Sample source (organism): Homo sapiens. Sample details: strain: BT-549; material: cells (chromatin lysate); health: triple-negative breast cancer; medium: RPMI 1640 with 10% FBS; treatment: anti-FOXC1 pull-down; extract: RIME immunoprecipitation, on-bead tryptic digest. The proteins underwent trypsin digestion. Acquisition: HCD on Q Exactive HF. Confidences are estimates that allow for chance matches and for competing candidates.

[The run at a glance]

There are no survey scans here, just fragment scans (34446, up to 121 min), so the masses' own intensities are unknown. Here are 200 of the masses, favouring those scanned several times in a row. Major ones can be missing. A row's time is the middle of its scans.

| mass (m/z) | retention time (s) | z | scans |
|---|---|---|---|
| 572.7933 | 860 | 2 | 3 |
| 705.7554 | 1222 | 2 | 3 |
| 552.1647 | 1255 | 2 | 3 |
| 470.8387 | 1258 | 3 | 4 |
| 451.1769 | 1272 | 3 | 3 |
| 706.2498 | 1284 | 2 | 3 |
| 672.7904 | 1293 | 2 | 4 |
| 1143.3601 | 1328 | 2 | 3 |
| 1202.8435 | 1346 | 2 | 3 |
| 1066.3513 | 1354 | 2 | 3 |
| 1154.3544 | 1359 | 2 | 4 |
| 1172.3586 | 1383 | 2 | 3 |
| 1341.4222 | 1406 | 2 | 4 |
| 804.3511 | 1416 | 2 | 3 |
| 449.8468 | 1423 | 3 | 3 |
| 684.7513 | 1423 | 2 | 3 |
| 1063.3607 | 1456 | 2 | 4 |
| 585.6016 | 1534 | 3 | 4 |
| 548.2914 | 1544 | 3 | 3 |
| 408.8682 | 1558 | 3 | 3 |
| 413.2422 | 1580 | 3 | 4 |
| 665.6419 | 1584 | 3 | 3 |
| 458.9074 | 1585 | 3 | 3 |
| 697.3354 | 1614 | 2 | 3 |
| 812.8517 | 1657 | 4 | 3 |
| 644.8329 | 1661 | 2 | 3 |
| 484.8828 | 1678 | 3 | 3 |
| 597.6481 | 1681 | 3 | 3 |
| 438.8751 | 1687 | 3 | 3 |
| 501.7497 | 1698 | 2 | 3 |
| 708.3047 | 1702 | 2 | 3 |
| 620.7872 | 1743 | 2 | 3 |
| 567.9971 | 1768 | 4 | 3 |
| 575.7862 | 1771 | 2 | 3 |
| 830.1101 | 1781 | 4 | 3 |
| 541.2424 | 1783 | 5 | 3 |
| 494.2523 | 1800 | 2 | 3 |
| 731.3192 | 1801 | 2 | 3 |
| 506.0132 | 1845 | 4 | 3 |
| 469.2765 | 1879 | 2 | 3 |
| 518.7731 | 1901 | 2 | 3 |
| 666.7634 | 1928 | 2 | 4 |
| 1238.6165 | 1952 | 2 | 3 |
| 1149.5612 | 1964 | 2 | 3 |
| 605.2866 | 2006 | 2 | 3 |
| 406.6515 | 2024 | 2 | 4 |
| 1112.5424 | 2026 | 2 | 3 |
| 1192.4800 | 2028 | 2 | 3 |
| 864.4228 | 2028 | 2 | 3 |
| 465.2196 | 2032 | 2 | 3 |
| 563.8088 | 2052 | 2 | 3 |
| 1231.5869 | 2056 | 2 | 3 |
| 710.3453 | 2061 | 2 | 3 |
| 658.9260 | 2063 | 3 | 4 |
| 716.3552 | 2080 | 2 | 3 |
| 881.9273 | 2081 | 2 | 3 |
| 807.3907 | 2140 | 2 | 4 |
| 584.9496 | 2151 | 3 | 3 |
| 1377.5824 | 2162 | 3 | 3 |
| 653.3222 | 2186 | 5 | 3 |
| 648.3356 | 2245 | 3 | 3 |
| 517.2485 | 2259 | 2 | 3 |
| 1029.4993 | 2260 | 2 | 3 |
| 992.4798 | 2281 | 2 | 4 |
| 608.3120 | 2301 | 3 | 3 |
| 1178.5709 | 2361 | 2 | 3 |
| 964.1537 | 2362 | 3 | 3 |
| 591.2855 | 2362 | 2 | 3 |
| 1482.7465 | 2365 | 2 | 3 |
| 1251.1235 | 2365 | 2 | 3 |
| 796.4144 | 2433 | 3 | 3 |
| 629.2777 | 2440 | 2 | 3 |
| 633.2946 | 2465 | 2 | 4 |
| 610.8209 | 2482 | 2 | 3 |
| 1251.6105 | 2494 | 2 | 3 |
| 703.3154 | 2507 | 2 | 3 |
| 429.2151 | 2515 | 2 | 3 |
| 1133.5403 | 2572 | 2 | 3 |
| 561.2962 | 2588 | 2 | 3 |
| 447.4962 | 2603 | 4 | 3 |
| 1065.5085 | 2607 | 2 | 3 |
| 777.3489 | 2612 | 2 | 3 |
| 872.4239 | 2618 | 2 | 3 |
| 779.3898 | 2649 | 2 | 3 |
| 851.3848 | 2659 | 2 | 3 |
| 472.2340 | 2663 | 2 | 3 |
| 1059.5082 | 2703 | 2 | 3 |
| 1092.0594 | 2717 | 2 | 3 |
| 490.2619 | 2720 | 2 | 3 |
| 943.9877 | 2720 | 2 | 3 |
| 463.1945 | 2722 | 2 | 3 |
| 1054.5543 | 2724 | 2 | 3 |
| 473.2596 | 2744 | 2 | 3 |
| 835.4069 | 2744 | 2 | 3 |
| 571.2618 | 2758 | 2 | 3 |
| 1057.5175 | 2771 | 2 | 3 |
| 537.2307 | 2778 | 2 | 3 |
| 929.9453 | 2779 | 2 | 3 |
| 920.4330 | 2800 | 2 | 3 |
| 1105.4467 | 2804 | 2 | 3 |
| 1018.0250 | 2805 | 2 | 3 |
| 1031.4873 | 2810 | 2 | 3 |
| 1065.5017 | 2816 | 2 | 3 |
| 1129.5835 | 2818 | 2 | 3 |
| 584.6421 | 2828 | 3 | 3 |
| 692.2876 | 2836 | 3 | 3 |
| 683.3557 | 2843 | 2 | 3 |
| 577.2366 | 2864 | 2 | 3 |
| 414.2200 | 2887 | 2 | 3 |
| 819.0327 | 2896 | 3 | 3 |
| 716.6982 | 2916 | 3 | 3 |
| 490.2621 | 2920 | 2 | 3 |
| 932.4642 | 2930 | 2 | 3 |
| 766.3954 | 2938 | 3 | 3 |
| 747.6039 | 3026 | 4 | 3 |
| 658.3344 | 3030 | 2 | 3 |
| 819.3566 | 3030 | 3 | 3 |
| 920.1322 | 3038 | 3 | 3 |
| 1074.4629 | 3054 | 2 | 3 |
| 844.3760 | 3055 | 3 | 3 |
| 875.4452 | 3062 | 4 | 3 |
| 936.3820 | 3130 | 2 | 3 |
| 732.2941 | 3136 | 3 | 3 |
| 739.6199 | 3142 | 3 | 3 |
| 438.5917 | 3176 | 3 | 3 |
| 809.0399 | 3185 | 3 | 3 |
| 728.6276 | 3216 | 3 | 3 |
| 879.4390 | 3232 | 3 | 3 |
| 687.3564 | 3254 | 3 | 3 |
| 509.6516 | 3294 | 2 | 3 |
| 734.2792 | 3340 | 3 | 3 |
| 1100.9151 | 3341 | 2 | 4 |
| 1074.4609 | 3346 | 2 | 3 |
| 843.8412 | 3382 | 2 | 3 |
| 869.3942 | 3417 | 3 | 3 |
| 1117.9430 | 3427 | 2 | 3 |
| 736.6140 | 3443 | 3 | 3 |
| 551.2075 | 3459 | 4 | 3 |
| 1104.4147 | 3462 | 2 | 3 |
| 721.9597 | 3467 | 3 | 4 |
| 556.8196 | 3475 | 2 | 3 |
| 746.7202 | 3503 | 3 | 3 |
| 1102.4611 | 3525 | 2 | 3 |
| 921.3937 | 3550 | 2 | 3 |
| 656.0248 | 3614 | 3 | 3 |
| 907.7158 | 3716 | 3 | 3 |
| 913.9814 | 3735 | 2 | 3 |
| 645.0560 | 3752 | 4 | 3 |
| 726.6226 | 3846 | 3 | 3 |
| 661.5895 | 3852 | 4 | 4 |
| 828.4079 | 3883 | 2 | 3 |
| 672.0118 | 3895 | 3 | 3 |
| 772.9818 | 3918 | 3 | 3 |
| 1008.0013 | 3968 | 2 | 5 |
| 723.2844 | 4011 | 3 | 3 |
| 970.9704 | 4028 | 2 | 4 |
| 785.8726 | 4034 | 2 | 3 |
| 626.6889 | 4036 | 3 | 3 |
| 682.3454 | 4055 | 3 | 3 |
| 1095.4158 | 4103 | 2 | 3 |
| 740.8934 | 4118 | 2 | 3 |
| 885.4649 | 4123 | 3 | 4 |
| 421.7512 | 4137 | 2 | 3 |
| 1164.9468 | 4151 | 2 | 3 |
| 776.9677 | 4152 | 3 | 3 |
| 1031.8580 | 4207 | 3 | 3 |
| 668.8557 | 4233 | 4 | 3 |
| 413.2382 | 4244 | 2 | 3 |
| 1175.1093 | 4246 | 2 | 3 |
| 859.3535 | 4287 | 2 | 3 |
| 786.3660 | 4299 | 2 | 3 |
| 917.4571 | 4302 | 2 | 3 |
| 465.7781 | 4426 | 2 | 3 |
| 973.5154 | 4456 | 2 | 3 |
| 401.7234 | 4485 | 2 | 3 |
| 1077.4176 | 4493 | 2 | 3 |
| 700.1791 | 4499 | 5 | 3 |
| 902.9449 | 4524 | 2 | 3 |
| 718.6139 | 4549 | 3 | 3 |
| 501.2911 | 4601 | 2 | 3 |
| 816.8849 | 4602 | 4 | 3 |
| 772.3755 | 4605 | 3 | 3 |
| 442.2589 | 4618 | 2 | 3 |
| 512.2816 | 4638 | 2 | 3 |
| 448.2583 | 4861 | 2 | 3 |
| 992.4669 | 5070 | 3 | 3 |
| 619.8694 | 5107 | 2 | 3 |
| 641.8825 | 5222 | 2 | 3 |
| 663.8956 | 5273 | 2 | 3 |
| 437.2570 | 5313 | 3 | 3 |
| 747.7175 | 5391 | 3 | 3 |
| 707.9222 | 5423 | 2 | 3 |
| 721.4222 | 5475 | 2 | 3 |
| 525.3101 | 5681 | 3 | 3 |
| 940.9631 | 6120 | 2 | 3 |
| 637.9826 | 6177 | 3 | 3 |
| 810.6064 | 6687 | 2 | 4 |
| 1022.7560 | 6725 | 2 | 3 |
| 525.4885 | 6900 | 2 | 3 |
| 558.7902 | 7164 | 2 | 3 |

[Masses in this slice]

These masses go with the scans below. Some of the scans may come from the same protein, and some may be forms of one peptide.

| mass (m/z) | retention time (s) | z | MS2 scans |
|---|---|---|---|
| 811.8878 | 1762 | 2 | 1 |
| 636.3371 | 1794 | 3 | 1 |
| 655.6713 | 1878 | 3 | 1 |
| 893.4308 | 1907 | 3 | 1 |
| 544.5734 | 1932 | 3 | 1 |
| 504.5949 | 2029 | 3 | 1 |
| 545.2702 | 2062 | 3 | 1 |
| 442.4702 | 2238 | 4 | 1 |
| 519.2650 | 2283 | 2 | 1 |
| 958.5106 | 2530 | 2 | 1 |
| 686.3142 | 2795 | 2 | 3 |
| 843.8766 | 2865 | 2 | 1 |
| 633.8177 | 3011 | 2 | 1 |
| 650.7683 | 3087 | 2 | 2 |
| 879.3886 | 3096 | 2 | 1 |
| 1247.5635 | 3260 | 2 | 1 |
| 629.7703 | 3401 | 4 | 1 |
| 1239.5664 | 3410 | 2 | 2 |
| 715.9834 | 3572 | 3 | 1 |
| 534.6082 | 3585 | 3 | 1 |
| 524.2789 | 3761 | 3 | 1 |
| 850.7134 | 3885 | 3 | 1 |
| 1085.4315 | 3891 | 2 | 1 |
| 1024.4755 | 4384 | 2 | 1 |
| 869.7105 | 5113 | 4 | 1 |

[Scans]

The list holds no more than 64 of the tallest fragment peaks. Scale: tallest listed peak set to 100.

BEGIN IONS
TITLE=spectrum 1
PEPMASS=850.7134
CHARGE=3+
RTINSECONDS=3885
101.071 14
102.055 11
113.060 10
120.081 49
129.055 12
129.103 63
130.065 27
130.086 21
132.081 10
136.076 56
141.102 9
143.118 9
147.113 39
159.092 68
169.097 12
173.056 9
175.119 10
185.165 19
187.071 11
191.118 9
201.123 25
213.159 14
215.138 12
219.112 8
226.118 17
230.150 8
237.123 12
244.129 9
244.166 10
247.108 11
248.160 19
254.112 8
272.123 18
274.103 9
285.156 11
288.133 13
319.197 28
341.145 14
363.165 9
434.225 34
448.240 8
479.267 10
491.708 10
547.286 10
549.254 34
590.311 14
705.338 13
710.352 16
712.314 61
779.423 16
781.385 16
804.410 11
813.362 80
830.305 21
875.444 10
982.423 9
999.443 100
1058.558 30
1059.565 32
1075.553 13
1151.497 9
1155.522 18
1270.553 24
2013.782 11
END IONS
Ion assignments: y1 +K = 147.113, y2 +T = 248.160, y3 +A = 319.197, y4 +D = 434.225, y5 +D = 549.254, y6 +Y = 712.314, y7 +T = 813.362, y8 +W = 999.443, y10 +GV = 1155.522, y11 +D = 1270.553, b2 +AF = 219.112, b4 +K(+72.02)Q = 547.286, b5 +Y = 710.352, b6 +A = 781.385, y1-H2O = 129.103, y1-NH3 = 130.086, y2-H2O = 230.150, y8-NH3 = 982.423, y8-NH3^2 = 491.708, a2 = 191.118, int(DG) = 173.056, int(DA) = 187.071, int(GVD) = 272.123, int(WT) = 288.133, int(QYA) = 363.165, imm Q = 101.071, imm F = 120.081, imm Y = 136.076, imm W = 159.092
ID: AFK(+72.02)QYANDNGVDGVWTYDDATK, probability 0.75

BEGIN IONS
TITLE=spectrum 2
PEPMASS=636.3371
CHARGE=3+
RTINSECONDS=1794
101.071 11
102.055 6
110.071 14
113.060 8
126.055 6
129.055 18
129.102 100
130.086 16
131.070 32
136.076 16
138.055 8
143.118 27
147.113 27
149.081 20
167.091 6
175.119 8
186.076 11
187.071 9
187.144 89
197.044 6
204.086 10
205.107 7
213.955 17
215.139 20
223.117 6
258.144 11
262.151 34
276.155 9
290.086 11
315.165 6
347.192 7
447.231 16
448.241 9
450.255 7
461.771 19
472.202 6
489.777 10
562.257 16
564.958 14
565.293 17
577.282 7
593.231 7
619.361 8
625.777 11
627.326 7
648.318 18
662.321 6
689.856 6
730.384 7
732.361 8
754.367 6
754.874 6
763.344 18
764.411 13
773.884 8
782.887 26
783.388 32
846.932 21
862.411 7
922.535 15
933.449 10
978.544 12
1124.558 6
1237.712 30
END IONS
Ion assignments: y1 +K = 147.113, y2 +E = 276.155, y3 +A = 347.192, y4 +T = 448.241, y5 +E = 577.282, y6 +A = 648.318, y7 +D = 763.344, y8 +V = 862.411, y9 +A = 933.449, y13^2 = 689.856, y15^2 +GE = 782.887, y16^2 +K = 846.932, y16^3 = 564.958, b2 +TL = 215.139, b14^2 = 730.384, y1-H2O = 129.102, y1-NH3 = 130.086, y2-H2O = 258.144, y15-H2O^2 = 773.884, a2 = 187.144, int(KGE) = 315.165, imm E = 102.055, y16^3 isotope = 565.293, y15^2 isotope = 783.388
ID: TLKGETTTK(+14.02)AVDAETAEK, probability 0.75; TLKGE(+14.02)TTTKAVDAETAEK, probability 0.10

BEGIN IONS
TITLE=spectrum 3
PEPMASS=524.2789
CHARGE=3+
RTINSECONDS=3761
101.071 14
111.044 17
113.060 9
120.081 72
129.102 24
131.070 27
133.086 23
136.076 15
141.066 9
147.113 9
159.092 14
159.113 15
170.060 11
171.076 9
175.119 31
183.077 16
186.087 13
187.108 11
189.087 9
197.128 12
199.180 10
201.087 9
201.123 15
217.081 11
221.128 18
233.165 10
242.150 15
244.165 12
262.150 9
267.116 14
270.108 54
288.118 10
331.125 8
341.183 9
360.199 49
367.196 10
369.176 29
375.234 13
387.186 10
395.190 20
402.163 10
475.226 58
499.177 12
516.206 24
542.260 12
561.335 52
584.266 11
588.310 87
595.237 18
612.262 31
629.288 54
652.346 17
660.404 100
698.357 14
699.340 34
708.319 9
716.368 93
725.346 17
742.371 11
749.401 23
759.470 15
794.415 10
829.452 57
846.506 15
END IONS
Ion assignments: y1 +R = 175.119, y3 +NA = 360.199, y4 +D = 475.226, y5 +I = 588.310, y6 +Q = 716.368, y7 +L = 829.452, b2 +TD = 217.081, b3 +N = 331.125, b4 +A = 402.163, b5 +N = 516.206, b6 +I = 629.288, b7 +L = 742.371, y6-H2O = 698.357, y6-NH3 = 699.340, b5-NH3 = 499.177, b6-NH3 = 612.262, b7-NH3 = 725.346, a2 = 189.087, int(NA) = 186.087, int(LQ) = 242.150, imm Q = 101.071
ID: TDNANILLQIDNAR, probability 0.99

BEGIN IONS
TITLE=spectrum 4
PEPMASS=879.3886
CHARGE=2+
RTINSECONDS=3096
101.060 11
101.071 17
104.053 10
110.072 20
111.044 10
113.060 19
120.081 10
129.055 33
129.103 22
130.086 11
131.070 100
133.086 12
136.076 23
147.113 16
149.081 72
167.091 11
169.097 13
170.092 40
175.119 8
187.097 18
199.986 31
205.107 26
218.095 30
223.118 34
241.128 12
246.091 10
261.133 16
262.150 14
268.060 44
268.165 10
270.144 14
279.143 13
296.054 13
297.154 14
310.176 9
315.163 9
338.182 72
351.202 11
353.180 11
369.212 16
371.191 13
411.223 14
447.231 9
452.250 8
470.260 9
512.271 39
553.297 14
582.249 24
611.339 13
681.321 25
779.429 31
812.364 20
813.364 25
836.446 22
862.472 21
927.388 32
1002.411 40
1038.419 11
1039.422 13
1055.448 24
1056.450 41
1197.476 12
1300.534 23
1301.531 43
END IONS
Ion assignments: y1 +R = 175.119, y2 +Y = 338.182, y4 +ED = 582.249, y5 +V = 681.321, y6 +M = 812.364, y7 +D = 927.388, y8 +Q = 1055.448, y10 +NM = 1300.534, y8-NH3 = 1038.419, imm Q = 101.071, imm M = 104.053, imm Y = 136.076, y8-NH3 isotope = 1039.422
ID: SELKNMQDMVEDYR, probability 0.99

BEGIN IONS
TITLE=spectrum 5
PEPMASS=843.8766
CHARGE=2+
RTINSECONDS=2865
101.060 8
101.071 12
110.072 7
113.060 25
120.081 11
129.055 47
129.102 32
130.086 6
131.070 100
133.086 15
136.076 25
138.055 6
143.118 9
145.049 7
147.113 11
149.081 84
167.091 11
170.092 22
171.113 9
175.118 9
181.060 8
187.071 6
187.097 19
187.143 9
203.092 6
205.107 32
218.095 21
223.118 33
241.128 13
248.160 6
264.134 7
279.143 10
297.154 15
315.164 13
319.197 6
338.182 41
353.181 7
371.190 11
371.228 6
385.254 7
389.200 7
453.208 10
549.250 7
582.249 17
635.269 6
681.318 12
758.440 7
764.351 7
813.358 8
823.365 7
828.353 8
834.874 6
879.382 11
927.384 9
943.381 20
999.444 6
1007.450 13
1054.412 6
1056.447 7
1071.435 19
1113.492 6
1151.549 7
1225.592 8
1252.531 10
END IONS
Compared with scan 4, this peptide measures about 71.02 Da lighter. Recurring here: scan 4's y1, y2, y4 and y5.
Ion assignments: y1 +R = 175.118, y2 +Y = 338.182, y3 +D = 453.208, y4 +E = 582.249, y5 +V = 681.318, y6 +M(+15.99) = 828.353, y7 +D = 943.381, y8 +Q = 1071.435, b3 +ELK = 371.228, y6-CH4SO = 764.351, y7-CH4SO = 879.382, y8-NH3 = 1054.412, y10-CH4SO = 1252.531, precursor-H2O^2 = 834.874, imm Q = 101.071, imm Y = 136.076
ID: ELKNMQDM(+15.99)VEDYR, probability 0.99

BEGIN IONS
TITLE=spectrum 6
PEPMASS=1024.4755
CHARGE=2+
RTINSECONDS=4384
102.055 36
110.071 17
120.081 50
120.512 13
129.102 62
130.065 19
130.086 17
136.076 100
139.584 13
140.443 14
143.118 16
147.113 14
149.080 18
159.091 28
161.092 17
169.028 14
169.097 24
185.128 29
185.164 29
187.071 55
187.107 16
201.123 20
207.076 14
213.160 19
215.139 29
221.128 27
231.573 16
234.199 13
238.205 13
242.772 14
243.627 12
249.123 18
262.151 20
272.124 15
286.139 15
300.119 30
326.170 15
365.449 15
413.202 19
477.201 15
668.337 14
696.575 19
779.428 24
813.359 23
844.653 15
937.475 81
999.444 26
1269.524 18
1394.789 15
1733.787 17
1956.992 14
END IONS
Ion assignments: no ion series assigned
ID: unknown

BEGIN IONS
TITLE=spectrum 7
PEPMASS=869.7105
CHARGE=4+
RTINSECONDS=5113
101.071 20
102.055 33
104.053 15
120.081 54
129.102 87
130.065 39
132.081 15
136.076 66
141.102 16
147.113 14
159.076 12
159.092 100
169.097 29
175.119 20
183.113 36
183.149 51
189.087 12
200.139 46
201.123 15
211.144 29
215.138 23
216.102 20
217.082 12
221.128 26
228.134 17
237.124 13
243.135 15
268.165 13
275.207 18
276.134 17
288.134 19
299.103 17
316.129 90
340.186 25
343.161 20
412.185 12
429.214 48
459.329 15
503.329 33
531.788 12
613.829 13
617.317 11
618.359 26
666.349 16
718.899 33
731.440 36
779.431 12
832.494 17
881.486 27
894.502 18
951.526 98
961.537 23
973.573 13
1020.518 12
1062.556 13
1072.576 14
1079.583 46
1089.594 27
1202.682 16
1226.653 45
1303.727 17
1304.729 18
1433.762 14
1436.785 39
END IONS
Ion assignments: y1 +R = 175.119, y4 +SLK = 503.329, y5 +D = 618.359, y6 +I = 731.440, y7 +Y = 894.502, y8 +G = 951.526, y9 +Q = 1079.583, y10 +F = 1226.653, y10^2 = 613.829, y12 +PI = 1436.785, y12^2 = 718.899, b2 +WE = 316.129, b3 +L = 429.214, y3-NH3^2 = 200.139, y9-NH3 = 1062.556, y9-NH3^2 = 531.788, a2 = 288.134, int(GT) = 159.076, int(SL-H2O) = 183.113, int(PI-CO) = 183.149, int(SL) = 201.123, int(PI) = 211.144, int(EL-CO) = 215.138, int(IN) = 228.134, int(EL) = 243.135, int(FQ) = 276.134, int(LEP) = 340.186, imm Q = 101.071, imm E = 102.055, imm M = 104.053, imm F = 120.081, imm Y = 136.076, imm W = 159.092
ID: WELLQQM(+15.99)NVGTRPINLEPIFQGYIDSLKR picked at isotope +1, probability 0.35; WELLQQM(+15.99)N(+0.98)VGTRPINLEPIFQGYIDSLKR, probability 0.20; WELLQQM(+15.99)NVGTRPIN(+0.98)LEPIFQGYIDSLKR, probability 0.15; WELLQ(+0.98)QM(+15.99)NVGTRPINLEPIFQGYIDSLKR, probability 0.05

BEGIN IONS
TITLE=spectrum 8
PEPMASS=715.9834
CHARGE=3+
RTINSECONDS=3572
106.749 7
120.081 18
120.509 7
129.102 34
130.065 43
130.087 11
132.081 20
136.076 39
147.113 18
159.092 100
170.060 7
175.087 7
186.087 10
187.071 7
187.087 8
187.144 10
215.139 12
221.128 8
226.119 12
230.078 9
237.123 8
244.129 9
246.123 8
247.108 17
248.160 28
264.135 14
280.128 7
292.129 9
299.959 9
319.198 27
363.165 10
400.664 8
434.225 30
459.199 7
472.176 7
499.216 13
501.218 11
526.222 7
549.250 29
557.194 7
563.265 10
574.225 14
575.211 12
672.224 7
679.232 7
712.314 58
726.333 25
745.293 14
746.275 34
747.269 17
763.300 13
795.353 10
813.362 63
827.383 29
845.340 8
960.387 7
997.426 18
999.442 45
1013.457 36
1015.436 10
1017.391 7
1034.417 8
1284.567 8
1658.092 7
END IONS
Ion assignments: no ion series assigned
ID: unassigned

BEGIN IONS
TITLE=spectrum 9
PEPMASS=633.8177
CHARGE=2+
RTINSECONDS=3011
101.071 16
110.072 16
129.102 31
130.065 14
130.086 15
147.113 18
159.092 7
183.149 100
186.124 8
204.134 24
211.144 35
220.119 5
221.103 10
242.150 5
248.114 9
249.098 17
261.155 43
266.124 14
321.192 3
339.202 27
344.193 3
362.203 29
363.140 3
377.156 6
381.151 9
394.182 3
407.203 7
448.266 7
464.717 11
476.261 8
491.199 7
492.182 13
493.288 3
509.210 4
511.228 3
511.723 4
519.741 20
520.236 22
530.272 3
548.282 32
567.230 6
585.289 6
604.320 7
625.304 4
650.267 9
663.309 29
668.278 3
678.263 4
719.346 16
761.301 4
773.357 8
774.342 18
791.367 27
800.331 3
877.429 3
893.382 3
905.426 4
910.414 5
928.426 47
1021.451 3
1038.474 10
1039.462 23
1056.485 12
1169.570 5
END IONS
Ion assignments: y1 +K = 147.113, y2 +G = 204.134, y4 +GT = 362.203, b7 = 905.426, y1-H2O = 129.102, y1-NH3 = 130.086, y2-H2O = 186.124, y4-H2O = 344.193, a7 = 877.429, precursor-NH3^2 = 625.304, imm Q = 101.071
ID: FMRVQNEGTGK, probability 0.25; AEHLESPQ(+0.98)LGGK, probability 0.20

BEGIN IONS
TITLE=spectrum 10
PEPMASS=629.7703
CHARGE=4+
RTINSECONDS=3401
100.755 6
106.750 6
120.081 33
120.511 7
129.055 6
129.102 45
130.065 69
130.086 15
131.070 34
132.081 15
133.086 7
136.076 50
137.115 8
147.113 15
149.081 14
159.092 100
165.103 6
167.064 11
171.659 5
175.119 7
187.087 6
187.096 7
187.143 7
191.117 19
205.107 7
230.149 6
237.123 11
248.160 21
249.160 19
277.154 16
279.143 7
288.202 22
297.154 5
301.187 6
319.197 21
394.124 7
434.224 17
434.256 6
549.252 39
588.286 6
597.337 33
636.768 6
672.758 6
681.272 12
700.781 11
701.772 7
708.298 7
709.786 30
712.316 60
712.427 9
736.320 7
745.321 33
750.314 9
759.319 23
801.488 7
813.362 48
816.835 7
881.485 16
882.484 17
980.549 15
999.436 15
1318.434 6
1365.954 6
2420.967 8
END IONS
Ion assignments: y1 +K = 147.113, y2 +T = 248.160, y3 +A = 319.197, y4 +D = 434.224, y5 +D = 549.252, y6 +Y = 712.316, y7 +T = 813.362, y8 +W = 999.436, b12^2 = 681.272, b13^2 +G = 709.786, b14^2 +V = 759.319, y1-H2O = 129.102, y1-NH3 = 130.086, y2-H2O = 230.149, y3-H2O = 301.187, b3-H2O^2 = 165.103, b12-NH3^2 = 672.758, b13-H2O^2 = 700.781, b14-H2O^2 = 750.314, a2 = 191.117, int(YDD) = 394.124, imm F = 120.081, imm Y = 136.076, imm W = 159.092
ID: AFKQYANDNGVDGVWTYDDATK + a calcium ion in place of two protons (+37.947 Da) (site open), probability 0.40

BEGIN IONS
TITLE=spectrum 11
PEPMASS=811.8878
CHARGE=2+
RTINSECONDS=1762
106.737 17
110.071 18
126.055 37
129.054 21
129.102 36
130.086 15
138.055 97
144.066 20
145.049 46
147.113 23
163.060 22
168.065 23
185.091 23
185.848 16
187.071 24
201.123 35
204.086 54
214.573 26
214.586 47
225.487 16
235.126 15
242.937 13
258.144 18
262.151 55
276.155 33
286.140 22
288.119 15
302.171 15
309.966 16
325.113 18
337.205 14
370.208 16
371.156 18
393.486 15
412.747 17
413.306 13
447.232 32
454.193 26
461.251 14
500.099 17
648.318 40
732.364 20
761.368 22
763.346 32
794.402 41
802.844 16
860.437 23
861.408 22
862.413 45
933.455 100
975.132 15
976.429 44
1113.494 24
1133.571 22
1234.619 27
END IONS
Ion assignments: y1 +K = 147.113, y2 +E = 276.155, y6 = 648.318, y7 +D = 763.346, y8 +V = 862.413, y9 +A = 933.455, y10 +K(+72.02) = 1133.571, y11 +T = 1234.619, b2 +GE = 187.071, b3 +T = 288.119, b7 = 761.368, b8 +V = 860.437, y1-H2O = 129.102, y1-NH3 = 130.086, y2-H2O = 258.144, b4-H2O = 371.156, int(AVD) = 286.140
ID: GETTTK(+72.02)AVDAETAEK, probability 0.75

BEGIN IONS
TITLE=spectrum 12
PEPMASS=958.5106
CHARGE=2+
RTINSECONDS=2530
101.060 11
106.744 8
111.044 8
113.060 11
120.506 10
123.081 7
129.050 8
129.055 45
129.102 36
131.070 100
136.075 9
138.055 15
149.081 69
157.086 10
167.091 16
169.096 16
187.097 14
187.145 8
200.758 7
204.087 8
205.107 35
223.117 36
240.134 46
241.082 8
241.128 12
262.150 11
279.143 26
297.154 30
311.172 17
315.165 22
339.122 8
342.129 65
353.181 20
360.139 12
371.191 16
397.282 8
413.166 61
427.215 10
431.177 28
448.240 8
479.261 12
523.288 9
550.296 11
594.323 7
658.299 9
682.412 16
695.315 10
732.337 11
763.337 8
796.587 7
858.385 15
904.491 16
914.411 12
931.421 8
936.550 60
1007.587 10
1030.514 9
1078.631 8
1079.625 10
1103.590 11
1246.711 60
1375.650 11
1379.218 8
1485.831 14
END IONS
Ion assignments: y9 = 936.550, y10 +A = 1007.587, y11 +A = 1078.631, y13 +PA = 1246.711, y16 +PAA = 1485.831, b3 +(+42.01)-SET = 360.139, b4 +A = 431.177, y1-H2O = 129.102, b2-H2O = 241.082, b3-H2O = 342.129, b4-H2O = 413.166, int(APA) = 240.134, int(APAA) = 311.172, int(PAAPAA) = 479.261, int(PPAEK) = 523.288, int(PPAEKA) = 594.323, y11 isotope = 1079.625
ID: (+42.01)-SETAPAAPAAAPPAEKAPVK, probability 0.85

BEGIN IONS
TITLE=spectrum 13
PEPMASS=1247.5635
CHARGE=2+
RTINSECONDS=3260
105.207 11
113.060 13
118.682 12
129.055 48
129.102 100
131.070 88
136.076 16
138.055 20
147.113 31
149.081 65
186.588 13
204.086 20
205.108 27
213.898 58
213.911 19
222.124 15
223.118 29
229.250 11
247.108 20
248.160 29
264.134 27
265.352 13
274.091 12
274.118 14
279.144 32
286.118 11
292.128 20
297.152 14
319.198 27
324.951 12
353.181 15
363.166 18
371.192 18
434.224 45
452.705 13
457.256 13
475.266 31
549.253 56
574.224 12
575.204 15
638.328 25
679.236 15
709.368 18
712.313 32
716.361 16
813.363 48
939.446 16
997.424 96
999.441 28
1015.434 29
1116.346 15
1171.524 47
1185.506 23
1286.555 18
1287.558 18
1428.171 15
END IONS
Ion assignments: y1 +K = 147.113, y2 +T = 248.160, y3 +A = 319.198, y4 +D = 434.224, y5 +D = 549.253, y6 +Y = 712.313, y7 +T = 813.363, y8 +W(+15.99) = 1015.434, y10 +GV = 1171.524, y11 +D = 1286.555, b4 = 475.266, b5 +Y = 638.328, b6 +A = 709.368, y1-H2O = 129.102, y8-H2O = 997.424, b4-H2O = 457.256, int(QYA) = 363.166, int(VDGV) = 371.192, imm Y = 136.076, y11 isotope = 1287.558
ID: AFKQYANDNGVDGVW(+15.99)TYDDATK, probability 0.70

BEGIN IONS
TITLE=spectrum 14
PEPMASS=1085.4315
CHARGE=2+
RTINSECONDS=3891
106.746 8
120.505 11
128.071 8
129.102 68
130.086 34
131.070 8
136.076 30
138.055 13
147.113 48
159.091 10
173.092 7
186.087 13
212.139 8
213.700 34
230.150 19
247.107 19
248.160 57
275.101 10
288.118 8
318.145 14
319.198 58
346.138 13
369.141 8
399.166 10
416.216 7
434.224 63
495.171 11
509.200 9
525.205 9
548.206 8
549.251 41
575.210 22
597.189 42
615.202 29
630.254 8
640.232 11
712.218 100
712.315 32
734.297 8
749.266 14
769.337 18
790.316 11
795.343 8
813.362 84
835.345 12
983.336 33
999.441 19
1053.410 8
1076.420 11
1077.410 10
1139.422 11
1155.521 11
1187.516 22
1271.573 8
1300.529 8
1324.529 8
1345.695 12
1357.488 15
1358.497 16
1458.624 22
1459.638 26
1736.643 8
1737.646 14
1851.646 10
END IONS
Ion assignments: y1 +K = 147.113, y2 +T = 248.160, y3 +A = 319.198, y4 +D = 434.224, y5 +D = 549.251, y6 +Y = 712.315, y7 +T = 813.362, y8 +W = 999.441, y10 +GV = 1155.521, b15 = 1736.643, y1-H2O = 129.102, y1-NH3 = 130.086, y2-H2O = 230.150, y4-H2O = 416.216, y7-H2O = 795.343, b2-NH3 = 275.101, b3-NH3 = 346.138, precursor-H2O^2 = 1076.420, int(AT) = 173.092, int(AN) = 186.087, int(DAT) = 288.118, int(TYDD) = 495.171, imm Y = 136.076, imm W = 159.091, b15 isotope = 1737.646
ID: QYANDNGVDGVWTYDDATK and a calcium ion in place of two protons (+37.947 Da), position not fixed by the fragments, probability 0.90

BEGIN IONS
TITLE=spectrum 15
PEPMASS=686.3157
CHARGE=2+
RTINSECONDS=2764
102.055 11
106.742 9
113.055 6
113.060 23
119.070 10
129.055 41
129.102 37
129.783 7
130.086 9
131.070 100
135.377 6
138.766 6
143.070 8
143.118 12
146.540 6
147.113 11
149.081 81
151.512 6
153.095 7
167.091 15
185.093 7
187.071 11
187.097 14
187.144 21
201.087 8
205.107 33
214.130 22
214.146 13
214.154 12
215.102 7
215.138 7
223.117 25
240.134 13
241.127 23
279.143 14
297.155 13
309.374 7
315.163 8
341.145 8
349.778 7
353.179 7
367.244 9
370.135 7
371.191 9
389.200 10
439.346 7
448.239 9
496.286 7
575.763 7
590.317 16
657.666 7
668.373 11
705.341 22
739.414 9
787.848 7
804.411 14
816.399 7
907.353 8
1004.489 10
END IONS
Ion assignments: no ion series assigned
ID: unidentified

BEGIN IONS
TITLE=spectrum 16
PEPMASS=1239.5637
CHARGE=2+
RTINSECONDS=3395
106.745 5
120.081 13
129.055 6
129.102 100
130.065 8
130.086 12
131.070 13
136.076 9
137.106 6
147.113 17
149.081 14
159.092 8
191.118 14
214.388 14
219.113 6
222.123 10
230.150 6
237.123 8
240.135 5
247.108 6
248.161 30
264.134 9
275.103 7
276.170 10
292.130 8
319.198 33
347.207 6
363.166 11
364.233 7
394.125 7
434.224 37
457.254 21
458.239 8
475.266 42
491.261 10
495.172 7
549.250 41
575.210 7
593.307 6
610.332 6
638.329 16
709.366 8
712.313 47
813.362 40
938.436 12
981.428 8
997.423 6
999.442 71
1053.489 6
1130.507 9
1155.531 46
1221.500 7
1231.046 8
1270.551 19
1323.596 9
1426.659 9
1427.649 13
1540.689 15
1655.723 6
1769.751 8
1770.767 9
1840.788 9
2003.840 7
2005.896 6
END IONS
Relative to scan 14, the neutral mass is about 308.26 Da heavier. The peaks in common include scan 14's y2, y3, y4, y5, y6, y7, y8 and y10.
Ion assignments: y1 +K = 147.113, y2 +T = 248.161, y3 +A = 319.198, y4 +D = 434.224, y5 +D = 549.250, y6 +Y = 712.313, y7 +T = 813.362, y8 +W = 999.442, y10 +GV = 1155.531, y11 +D = 1270.551, y13 +GV = 1426.659, y14 +N = 1540.689, y15 +D = 1655.723, y16 +N = 1769.751, y17 +A = 1840.788, y20^2 +KQY = 1130.507, b2 +AF = 219.113, b3 +K = 347.207, b4 +Q = 475.266, b5 +Y = 638.329, b6 +A = 709.366, b8 +ND = 938.436, b12 = 1323.596, y1-H2O = 129.102, y1-NH3 = 130.086, y2-H2O = 230.150, y8-H2O = 981.428, b4-H2O = 457.254, b4-NH3 = 458.239, a2 = 191.118, a5 = 610.332, precursor-NH3^2 = 1231.046, int(QY-CO) = 264.134, int(FK) = 276.170, int(QY) = 292.130, int(QYA) = 363.166, int(YDD) = 394.125, int(KQYA) = 491.261, int(TYDD) = 495.172, imm F = 120.081, imm Y = 136.076, imm W = 159.092, y16 isotope = 1770.767
ID: AFKQYANDNGVDGVWTYDDATK, probability 0.99

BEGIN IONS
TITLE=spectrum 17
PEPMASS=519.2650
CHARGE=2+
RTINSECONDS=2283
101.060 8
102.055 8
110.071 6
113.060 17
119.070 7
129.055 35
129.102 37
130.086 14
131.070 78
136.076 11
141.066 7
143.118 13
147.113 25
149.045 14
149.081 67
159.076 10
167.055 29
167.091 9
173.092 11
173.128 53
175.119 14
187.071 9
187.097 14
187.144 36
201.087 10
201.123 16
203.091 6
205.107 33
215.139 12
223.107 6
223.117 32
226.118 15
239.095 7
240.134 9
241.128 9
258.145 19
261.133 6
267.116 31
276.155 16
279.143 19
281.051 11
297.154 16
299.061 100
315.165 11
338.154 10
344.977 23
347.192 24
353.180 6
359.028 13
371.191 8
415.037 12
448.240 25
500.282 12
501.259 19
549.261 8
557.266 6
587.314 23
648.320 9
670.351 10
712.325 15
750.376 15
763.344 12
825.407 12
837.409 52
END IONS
Ion assignments: y1 +R = 175.119, y4 +PVE = 500.282, y5 +S = 587.314, y6 +Y = 750.376, y7 +S = 837.409, b2 +SL = 201.123, a2 = 173.128, imm E = 102.055, imm Y = 136.076
ID: SLSYSPVER, probability 0.99

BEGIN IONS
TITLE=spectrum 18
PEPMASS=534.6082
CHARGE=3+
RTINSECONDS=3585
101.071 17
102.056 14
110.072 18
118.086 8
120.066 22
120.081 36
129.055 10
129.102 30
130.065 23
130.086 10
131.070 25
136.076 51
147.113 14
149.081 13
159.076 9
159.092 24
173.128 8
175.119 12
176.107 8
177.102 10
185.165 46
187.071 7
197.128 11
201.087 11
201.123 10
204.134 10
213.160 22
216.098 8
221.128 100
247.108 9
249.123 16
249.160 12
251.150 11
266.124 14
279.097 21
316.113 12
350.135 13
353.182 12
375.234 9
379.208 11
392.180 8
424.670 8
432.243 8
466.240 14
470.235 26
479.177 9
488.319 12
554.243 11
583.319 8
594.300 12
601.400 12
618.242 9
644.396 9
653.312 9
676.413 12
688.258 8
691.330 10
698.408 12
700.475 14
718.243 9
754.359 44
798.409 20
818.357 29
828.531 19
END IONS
Ion assignments: y1 +V = 118.086, y4 +HQS = 470.235, y5 +I = 583.319, y7 +SQ = 798.409, b2 +VL = 213.160, b6 = 691.330, a2 = 185.165, imm Q = 101.071, imm E = 102.056, imm H = 110.072, imm Y = 136.076
ID: VLYDAEISQIHQSV, probability 0.85

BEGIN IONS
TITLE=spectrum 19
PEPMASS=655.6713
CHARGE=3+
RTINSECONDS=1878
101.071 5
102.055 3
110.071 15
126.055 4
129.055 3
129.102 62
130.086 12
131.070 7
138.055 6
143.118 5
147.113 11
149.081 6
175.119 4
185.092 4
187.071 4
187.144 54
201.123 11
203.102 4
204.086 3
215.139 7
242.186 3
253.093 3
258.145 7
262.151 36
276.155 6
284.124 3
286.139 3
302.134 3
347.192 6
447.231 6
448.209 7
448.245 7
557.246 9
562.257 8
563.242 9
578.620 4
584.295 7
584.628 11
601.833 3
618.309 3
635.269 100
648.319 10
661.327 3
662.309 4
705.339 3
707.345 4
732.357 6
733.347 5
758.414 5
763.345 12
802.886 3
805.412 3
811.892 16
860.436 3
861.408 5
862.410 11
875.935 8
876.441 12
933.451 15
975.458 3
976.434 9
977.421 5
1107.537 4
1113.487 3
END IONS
Ion assignments: y1 +K = 147.113, y2 +E = 276.155, y3 +A = 347.192, y6 +AET = 648.319, y7 +D = 763.345, y8 +V = 862.410, y9 +A = 933.451, y16^2 = 875.935, b2 +TL = 215.139, b11^2 = 601.833, y1-H2O = 129.102, y1-NH3 = 130.086, y2-H2O = 258.145, b5-NH3 = 584.295, a2 = 187.144, int(AET-H2O) = 284.124, int(AVD) = 286.139, int(AET) = 302.134, imm E = 102.055, y16^2 isotope = 876.441
ID: TLK(+72.02)GETTTKAVDAETAEK, probability 0.25; TLKGETTTK(+72.02)AVDAETAEK, probability 0.15

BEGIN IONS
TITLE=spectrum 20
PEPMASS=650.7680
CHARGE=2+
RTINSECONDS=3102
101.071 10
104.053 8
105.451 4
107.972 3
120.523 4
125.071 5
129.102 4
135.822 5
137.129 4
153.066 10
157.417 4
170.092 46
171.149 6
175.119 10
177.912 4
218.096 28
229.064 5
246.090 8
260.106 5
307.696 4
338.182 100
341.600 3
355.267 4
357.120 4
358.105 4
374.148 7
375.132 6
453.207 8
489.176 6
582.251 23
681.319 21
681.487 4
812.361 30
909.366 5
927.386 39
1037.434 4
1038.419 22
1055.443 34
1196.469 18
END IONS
Against scan 4, this peptide measures about 457.24 Da lighter. The peaks in common include scan 4's y1, y2, y4, y5, y6, y7 and y8.
Ion assignments: y1 +R = 175.119, y2 +Y = 338.182, y3 +D = 453.207, y4 +E = 582.251, y5 +V = 681.319, y6 +M = 812.361, y7 +D = 927.386, y8 +Q = 1055.443, b2 +NM = 246.090, b3 +Q = 374.148, b4 +D = 489.176, y8-H2O = 1037.434, y8-NH3 = 1038.419, b2-NH3 = 229.064, b3-NH3 = 357.120, a2 = 218.096, int(MQ) = 260.106, int(MQD) = 375.132, imm Q = 101.071, imm M = 104.053
ID: NMQDMVEDYR, probability 0.99

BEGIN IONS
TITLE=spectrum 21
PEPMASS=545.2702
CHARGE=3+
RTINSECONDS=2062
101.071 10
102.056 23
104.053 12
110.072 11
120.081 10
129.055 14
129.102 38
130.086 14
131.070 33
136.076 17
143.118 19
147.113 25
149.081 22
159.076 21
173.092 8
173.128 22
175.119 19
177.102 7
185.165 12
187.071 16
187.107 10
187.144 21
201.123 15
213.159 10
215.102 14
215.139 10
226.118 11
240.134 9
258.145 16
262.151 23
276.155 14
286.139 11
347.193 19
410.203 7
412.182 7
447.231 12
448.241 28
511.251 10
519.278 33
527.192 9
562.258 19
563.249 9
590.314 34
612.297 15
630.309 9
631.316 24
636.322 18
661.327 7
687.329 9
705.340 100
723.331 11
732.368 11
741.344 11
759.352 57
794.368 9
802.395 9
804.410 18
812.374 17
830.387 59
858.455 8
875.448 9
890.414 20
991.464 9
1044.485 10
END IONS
Ion assignments: y1 +K = 147.113, y7 = 705.340, y14^2 = 631.316, b2 +TA = 173.092, b8 = 687.329, y1-H2O = 129.102, y1-NH3 = 130.086, b5-H2O = 412.182, imm E = 102.056
ID: TAEAGGVTGKGQ(+0.98)DGIGSK, probability 0.45; MAAEEVLQTVDHYK, probability 0.15

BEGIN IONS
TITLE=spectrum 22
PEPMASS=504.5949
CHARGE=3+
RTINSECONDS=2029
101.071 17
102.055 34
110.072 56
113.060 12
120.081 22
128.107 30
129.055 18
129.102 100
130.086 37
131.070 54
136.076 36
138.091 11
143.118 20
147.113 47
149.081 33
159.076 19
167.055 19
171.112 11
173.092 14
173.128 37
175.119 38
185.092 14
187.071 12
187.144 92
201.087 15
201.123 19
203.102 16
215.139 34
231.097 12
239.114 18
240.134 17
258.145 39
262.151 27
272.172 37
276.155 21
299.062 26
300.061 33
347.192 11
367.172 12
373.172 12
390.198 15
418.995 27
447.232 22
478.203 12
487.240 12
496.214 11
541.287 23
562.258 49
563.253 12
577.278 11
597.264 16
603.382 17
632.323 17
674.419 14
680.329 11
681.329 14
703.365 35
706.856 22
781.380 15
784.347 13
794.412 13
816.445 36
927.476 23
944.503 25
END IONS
Ion assignments: y1 +K = 147.113, y2 +E = 276.155, y3 +N = 390.198, y5 +EL = 632.323, y6 +A = 703.365, y7 +L = 816.445, y8 +Q = 944.503, y9^2 +H = 541.287, y12^2 +TET = 706.856, b2 +VT = 201.123, y1-H2O = 129.102, y1-NH3 = 130.086, y2-H2O = 258.145, y3-NH3 = 373.172, y8-NH3 = 927.476, a2 = 173.128, int(THQ) = 367.172, int(ETHQ) = 496.214, imm Q = 101.071, imm E = 102.055, imm H = 110.072
ID: VTETHQLAELNEK, probability 0.99

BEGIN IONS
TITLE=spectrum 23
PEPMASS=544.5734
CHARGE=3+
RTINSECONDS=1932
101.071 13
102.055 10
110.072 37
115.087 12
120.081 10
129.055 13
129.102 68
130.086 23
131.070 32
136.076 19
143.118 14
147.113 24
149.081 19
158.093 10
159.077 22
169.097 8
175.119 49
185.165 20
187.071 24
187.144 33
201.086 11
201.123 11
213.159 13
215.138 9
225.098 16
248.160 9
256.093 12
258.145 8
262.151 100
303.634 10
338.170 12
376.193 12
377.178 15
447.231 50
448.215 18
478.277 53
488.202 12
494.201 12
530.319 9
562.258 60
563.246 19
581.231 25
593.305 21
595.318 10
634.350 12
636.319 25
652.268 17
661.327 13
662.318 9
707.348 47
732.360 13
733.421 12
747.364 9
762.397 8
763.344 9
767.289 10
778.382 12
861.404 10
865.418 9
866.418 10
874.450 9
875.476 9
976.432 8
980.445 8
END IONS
Ion assignments: y1 +R = 175.119, y4 +GFV = 478.277, y5 +D = 593.305, y6 +N = 707.348, y7 +A = 778.382, y8 +S = 865.418, y9 +D = 980.445, b2 +HS = 225.098, b5 +GPN(+0.98) = 494.201, b6 +S = 581.231, b7 +A = 652.268, b8 +D = 767.289, y1-NH3 = 158.093, imm H = 110.072, imm F = 120.081, y8 isotope = 866.418
ID: HSGPN(+0.98)SADSANDGFVR, probability 0.95

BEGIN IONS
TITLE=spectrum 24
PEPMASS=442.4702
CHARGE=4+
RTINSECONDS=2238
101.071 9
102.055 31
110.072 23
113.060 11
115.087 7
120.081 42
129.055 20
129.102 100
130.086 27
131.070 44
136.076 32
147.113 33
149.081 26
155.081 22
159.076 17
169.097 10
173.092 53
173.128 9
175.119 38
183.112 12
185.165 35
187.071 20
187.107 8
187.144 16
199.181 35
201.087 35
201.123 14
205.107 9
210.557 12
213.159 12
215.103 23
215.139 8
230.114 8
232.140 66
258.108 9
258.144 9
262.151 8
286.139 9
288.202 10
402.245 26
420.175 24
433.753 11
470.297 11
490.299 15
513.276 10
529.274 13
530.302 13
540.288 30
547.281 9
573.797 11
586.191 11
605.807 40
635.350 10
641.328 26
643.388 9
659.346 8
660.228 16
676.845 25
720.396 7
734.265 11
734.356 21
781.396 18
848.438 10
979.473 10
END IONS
Ion assignments: y1 +R = 175.119, y2 +G = 232.140, y5 +SID = 547.281, y7 +PH = 781.396, y10^2 +AAR = 540.288, y11^2 +M = 605.807, y12^2 +A = 641.328, y13^2 +A = 676.845, y14^2 +D = 734.356, b2 +AE = 201.087, y5-H2O = 529.274, a2 = 173.092, int(DAA) = 258.108, int(VDA) = 286.139, imm E = 102.055, imm H = 110.072
ID: AEVDAAMAARPHSIDGR, probability 0.99

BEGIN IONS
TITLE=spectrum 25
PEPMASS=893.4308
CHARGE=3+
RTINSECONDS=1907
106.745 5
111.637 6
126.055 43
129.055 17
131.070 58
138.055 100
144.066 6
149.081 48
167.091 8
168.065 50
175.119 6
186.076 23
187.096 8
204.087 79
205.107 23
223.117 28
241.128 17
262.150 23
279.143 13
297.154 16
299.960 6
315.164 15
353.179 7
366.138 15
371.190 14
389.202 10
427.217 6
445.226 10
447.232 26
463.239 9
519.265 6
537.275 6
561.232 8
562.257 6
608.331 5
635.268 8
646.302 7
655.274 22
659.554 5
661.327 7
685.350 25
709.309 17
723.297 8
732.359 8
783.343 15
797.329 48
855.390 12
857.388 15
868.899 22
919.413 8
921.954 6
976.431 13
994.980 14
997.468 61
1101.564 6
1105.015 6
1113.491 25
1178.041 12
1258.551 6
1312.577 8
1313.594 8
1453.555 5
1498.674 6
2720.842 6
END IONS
Ion assignments: y1 +R = 175.119, y2 +S = 262.150, y4 +NA = 447.232, y9^2 = 537.275, y14^2 = 868.899, b3 +PAQ = 297.154, b3-H2O = 279.143
ID: PAQFQAALDEYEELNVWQVNASR, probability 0.35; IADPEHDHTGFLTEYVATRWYR picked at isotope +1, probability 0.15

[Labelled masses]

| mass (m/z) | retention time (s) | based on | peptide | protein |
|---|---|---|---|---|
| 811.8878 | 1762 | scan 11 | GETTTK(+72.02)AVDAETAEK (uncertain) | spg of Streptococcus sp., a contaminant, if the peptide is right |
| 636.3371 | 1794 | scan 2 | TLKGETTTK(+14.02)AVDAETAEK (site uncertain) | spg of Streptococcus sp., a contaminant |
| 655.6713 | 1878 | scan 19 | TLK(+72.02)GETTTKAVDAETAEK (only a guess) | spg of Streptococcus sp., a contaminant, if the peptide is right |
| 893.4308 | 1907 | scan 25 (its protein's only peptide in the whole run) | PAQFQAALDEYEELNVWQVNASR (only a guess) | MCM7, if the peptide is right (rests on one peptide) |
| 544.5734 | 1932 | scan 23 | HSGPN(+0.98)SADSANDGFVR | HNRNPF |
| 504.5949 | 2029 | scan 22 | VTETHQLAELNEK | SRRM2 |
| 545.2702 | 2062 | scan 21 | TAEAGGVTGKGQ(+0.98)DGIGSK (only a guess) | PARP1, if the peptide is right |
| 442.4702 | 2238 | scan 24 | AEVDAAMAARPHSIDGR | HNRNPA2B1 |
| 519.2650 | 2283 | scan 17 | SLSYSPVER | SRRM2 |
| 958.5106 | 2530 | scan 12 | (+42.01)-SETAPAAPAAAPPAEKAPVK | H1-2 |
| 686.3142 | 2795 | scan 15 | no label | - |
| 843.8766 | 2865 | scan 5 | ELKNMQDM(+15.99)VEDYR | KRT1 (or a close relative), a contaminant |
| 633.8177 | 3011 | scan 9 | FMRVQNEGTGK (only a guess) | - |
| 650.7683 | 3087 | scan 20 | NMQDMVEDYR | KRT1 (or a close relative), a contaminant |
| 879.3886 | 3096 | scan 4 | SELKNMQDMVEDYR | KRT1 (or a close relative), a contaminant |
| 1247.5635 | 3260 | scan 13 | AFKQYANDNGVDGVW(+15.99)TYDDATK (uncertain) | spg of Streptococcus sp., a contaminant, if the peptide is right |
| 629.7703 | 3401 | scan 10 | AFKQYANDNGVDGVWTYDDATK with a calcium ion in place of two protons (+37.947 Da); the site is not settled (only a guess) | spg of Streptococcus sp., a contaminant, if the peptide is right |
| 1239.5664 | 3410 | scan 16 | AFKQYANDNGVDGVWTYDDATK | spg of Streptococcus sp., a contaminant |
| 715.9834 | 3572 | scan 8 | no label | - |
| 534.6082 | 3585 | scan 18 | VLYDAEISQIHQSV | KRT2 (or a close relative), a contaminant |
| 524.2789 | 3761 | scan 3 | TDNANILLQIDNAR | KRT10 (or a close relative), a contaminant |
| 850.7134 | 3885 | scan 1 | AFK(+72.02)QYANDNGVDGVWTYDDATK (uncertain) | spg of Streptococcus sp., a contaminant, if the peptide is right |
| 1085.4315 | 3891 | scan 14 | QYANDNGVDGVWTYDDATK and a calcium ion in place of two protons (+37.947 Da), position not fixed by the fragments | spg of Streptococcus sp., a contaminant |
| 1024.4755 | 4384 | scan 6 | no label | - |
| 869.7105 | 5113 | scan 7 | WELLQQM(+15.99)NVGTRPINLEPIFQGYIDSLKR picked at isotope +1 (only a guess) | KRT2 (or a close relative), a contaminant, if the peptide is right |

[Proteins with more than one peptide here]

- Scans 2, 14 and 16: 3 peptides of Immunoglobulin G-binding protein G (spg, P06654, Streptococcus sp.), a common contaminant. These scans cover residues 307-346 of its 448 residues. Scans 1, 10, 11, 13 and 19 may belong here too.
- Scans 4, 5 and 20: 3 peptides of Keratin, type II cytoskeletal 1 (KRT1, P04264), a common contaminant. These scans cover residues 254-267 of its 644 residues.
- Scans 17 and 22: 2 peptides of Serine/arginine repetitive matrix protein 2 (SRRM2, Q9UQ35). These scans cover residues 118-130 and 2690-2698 of its 2752 residues.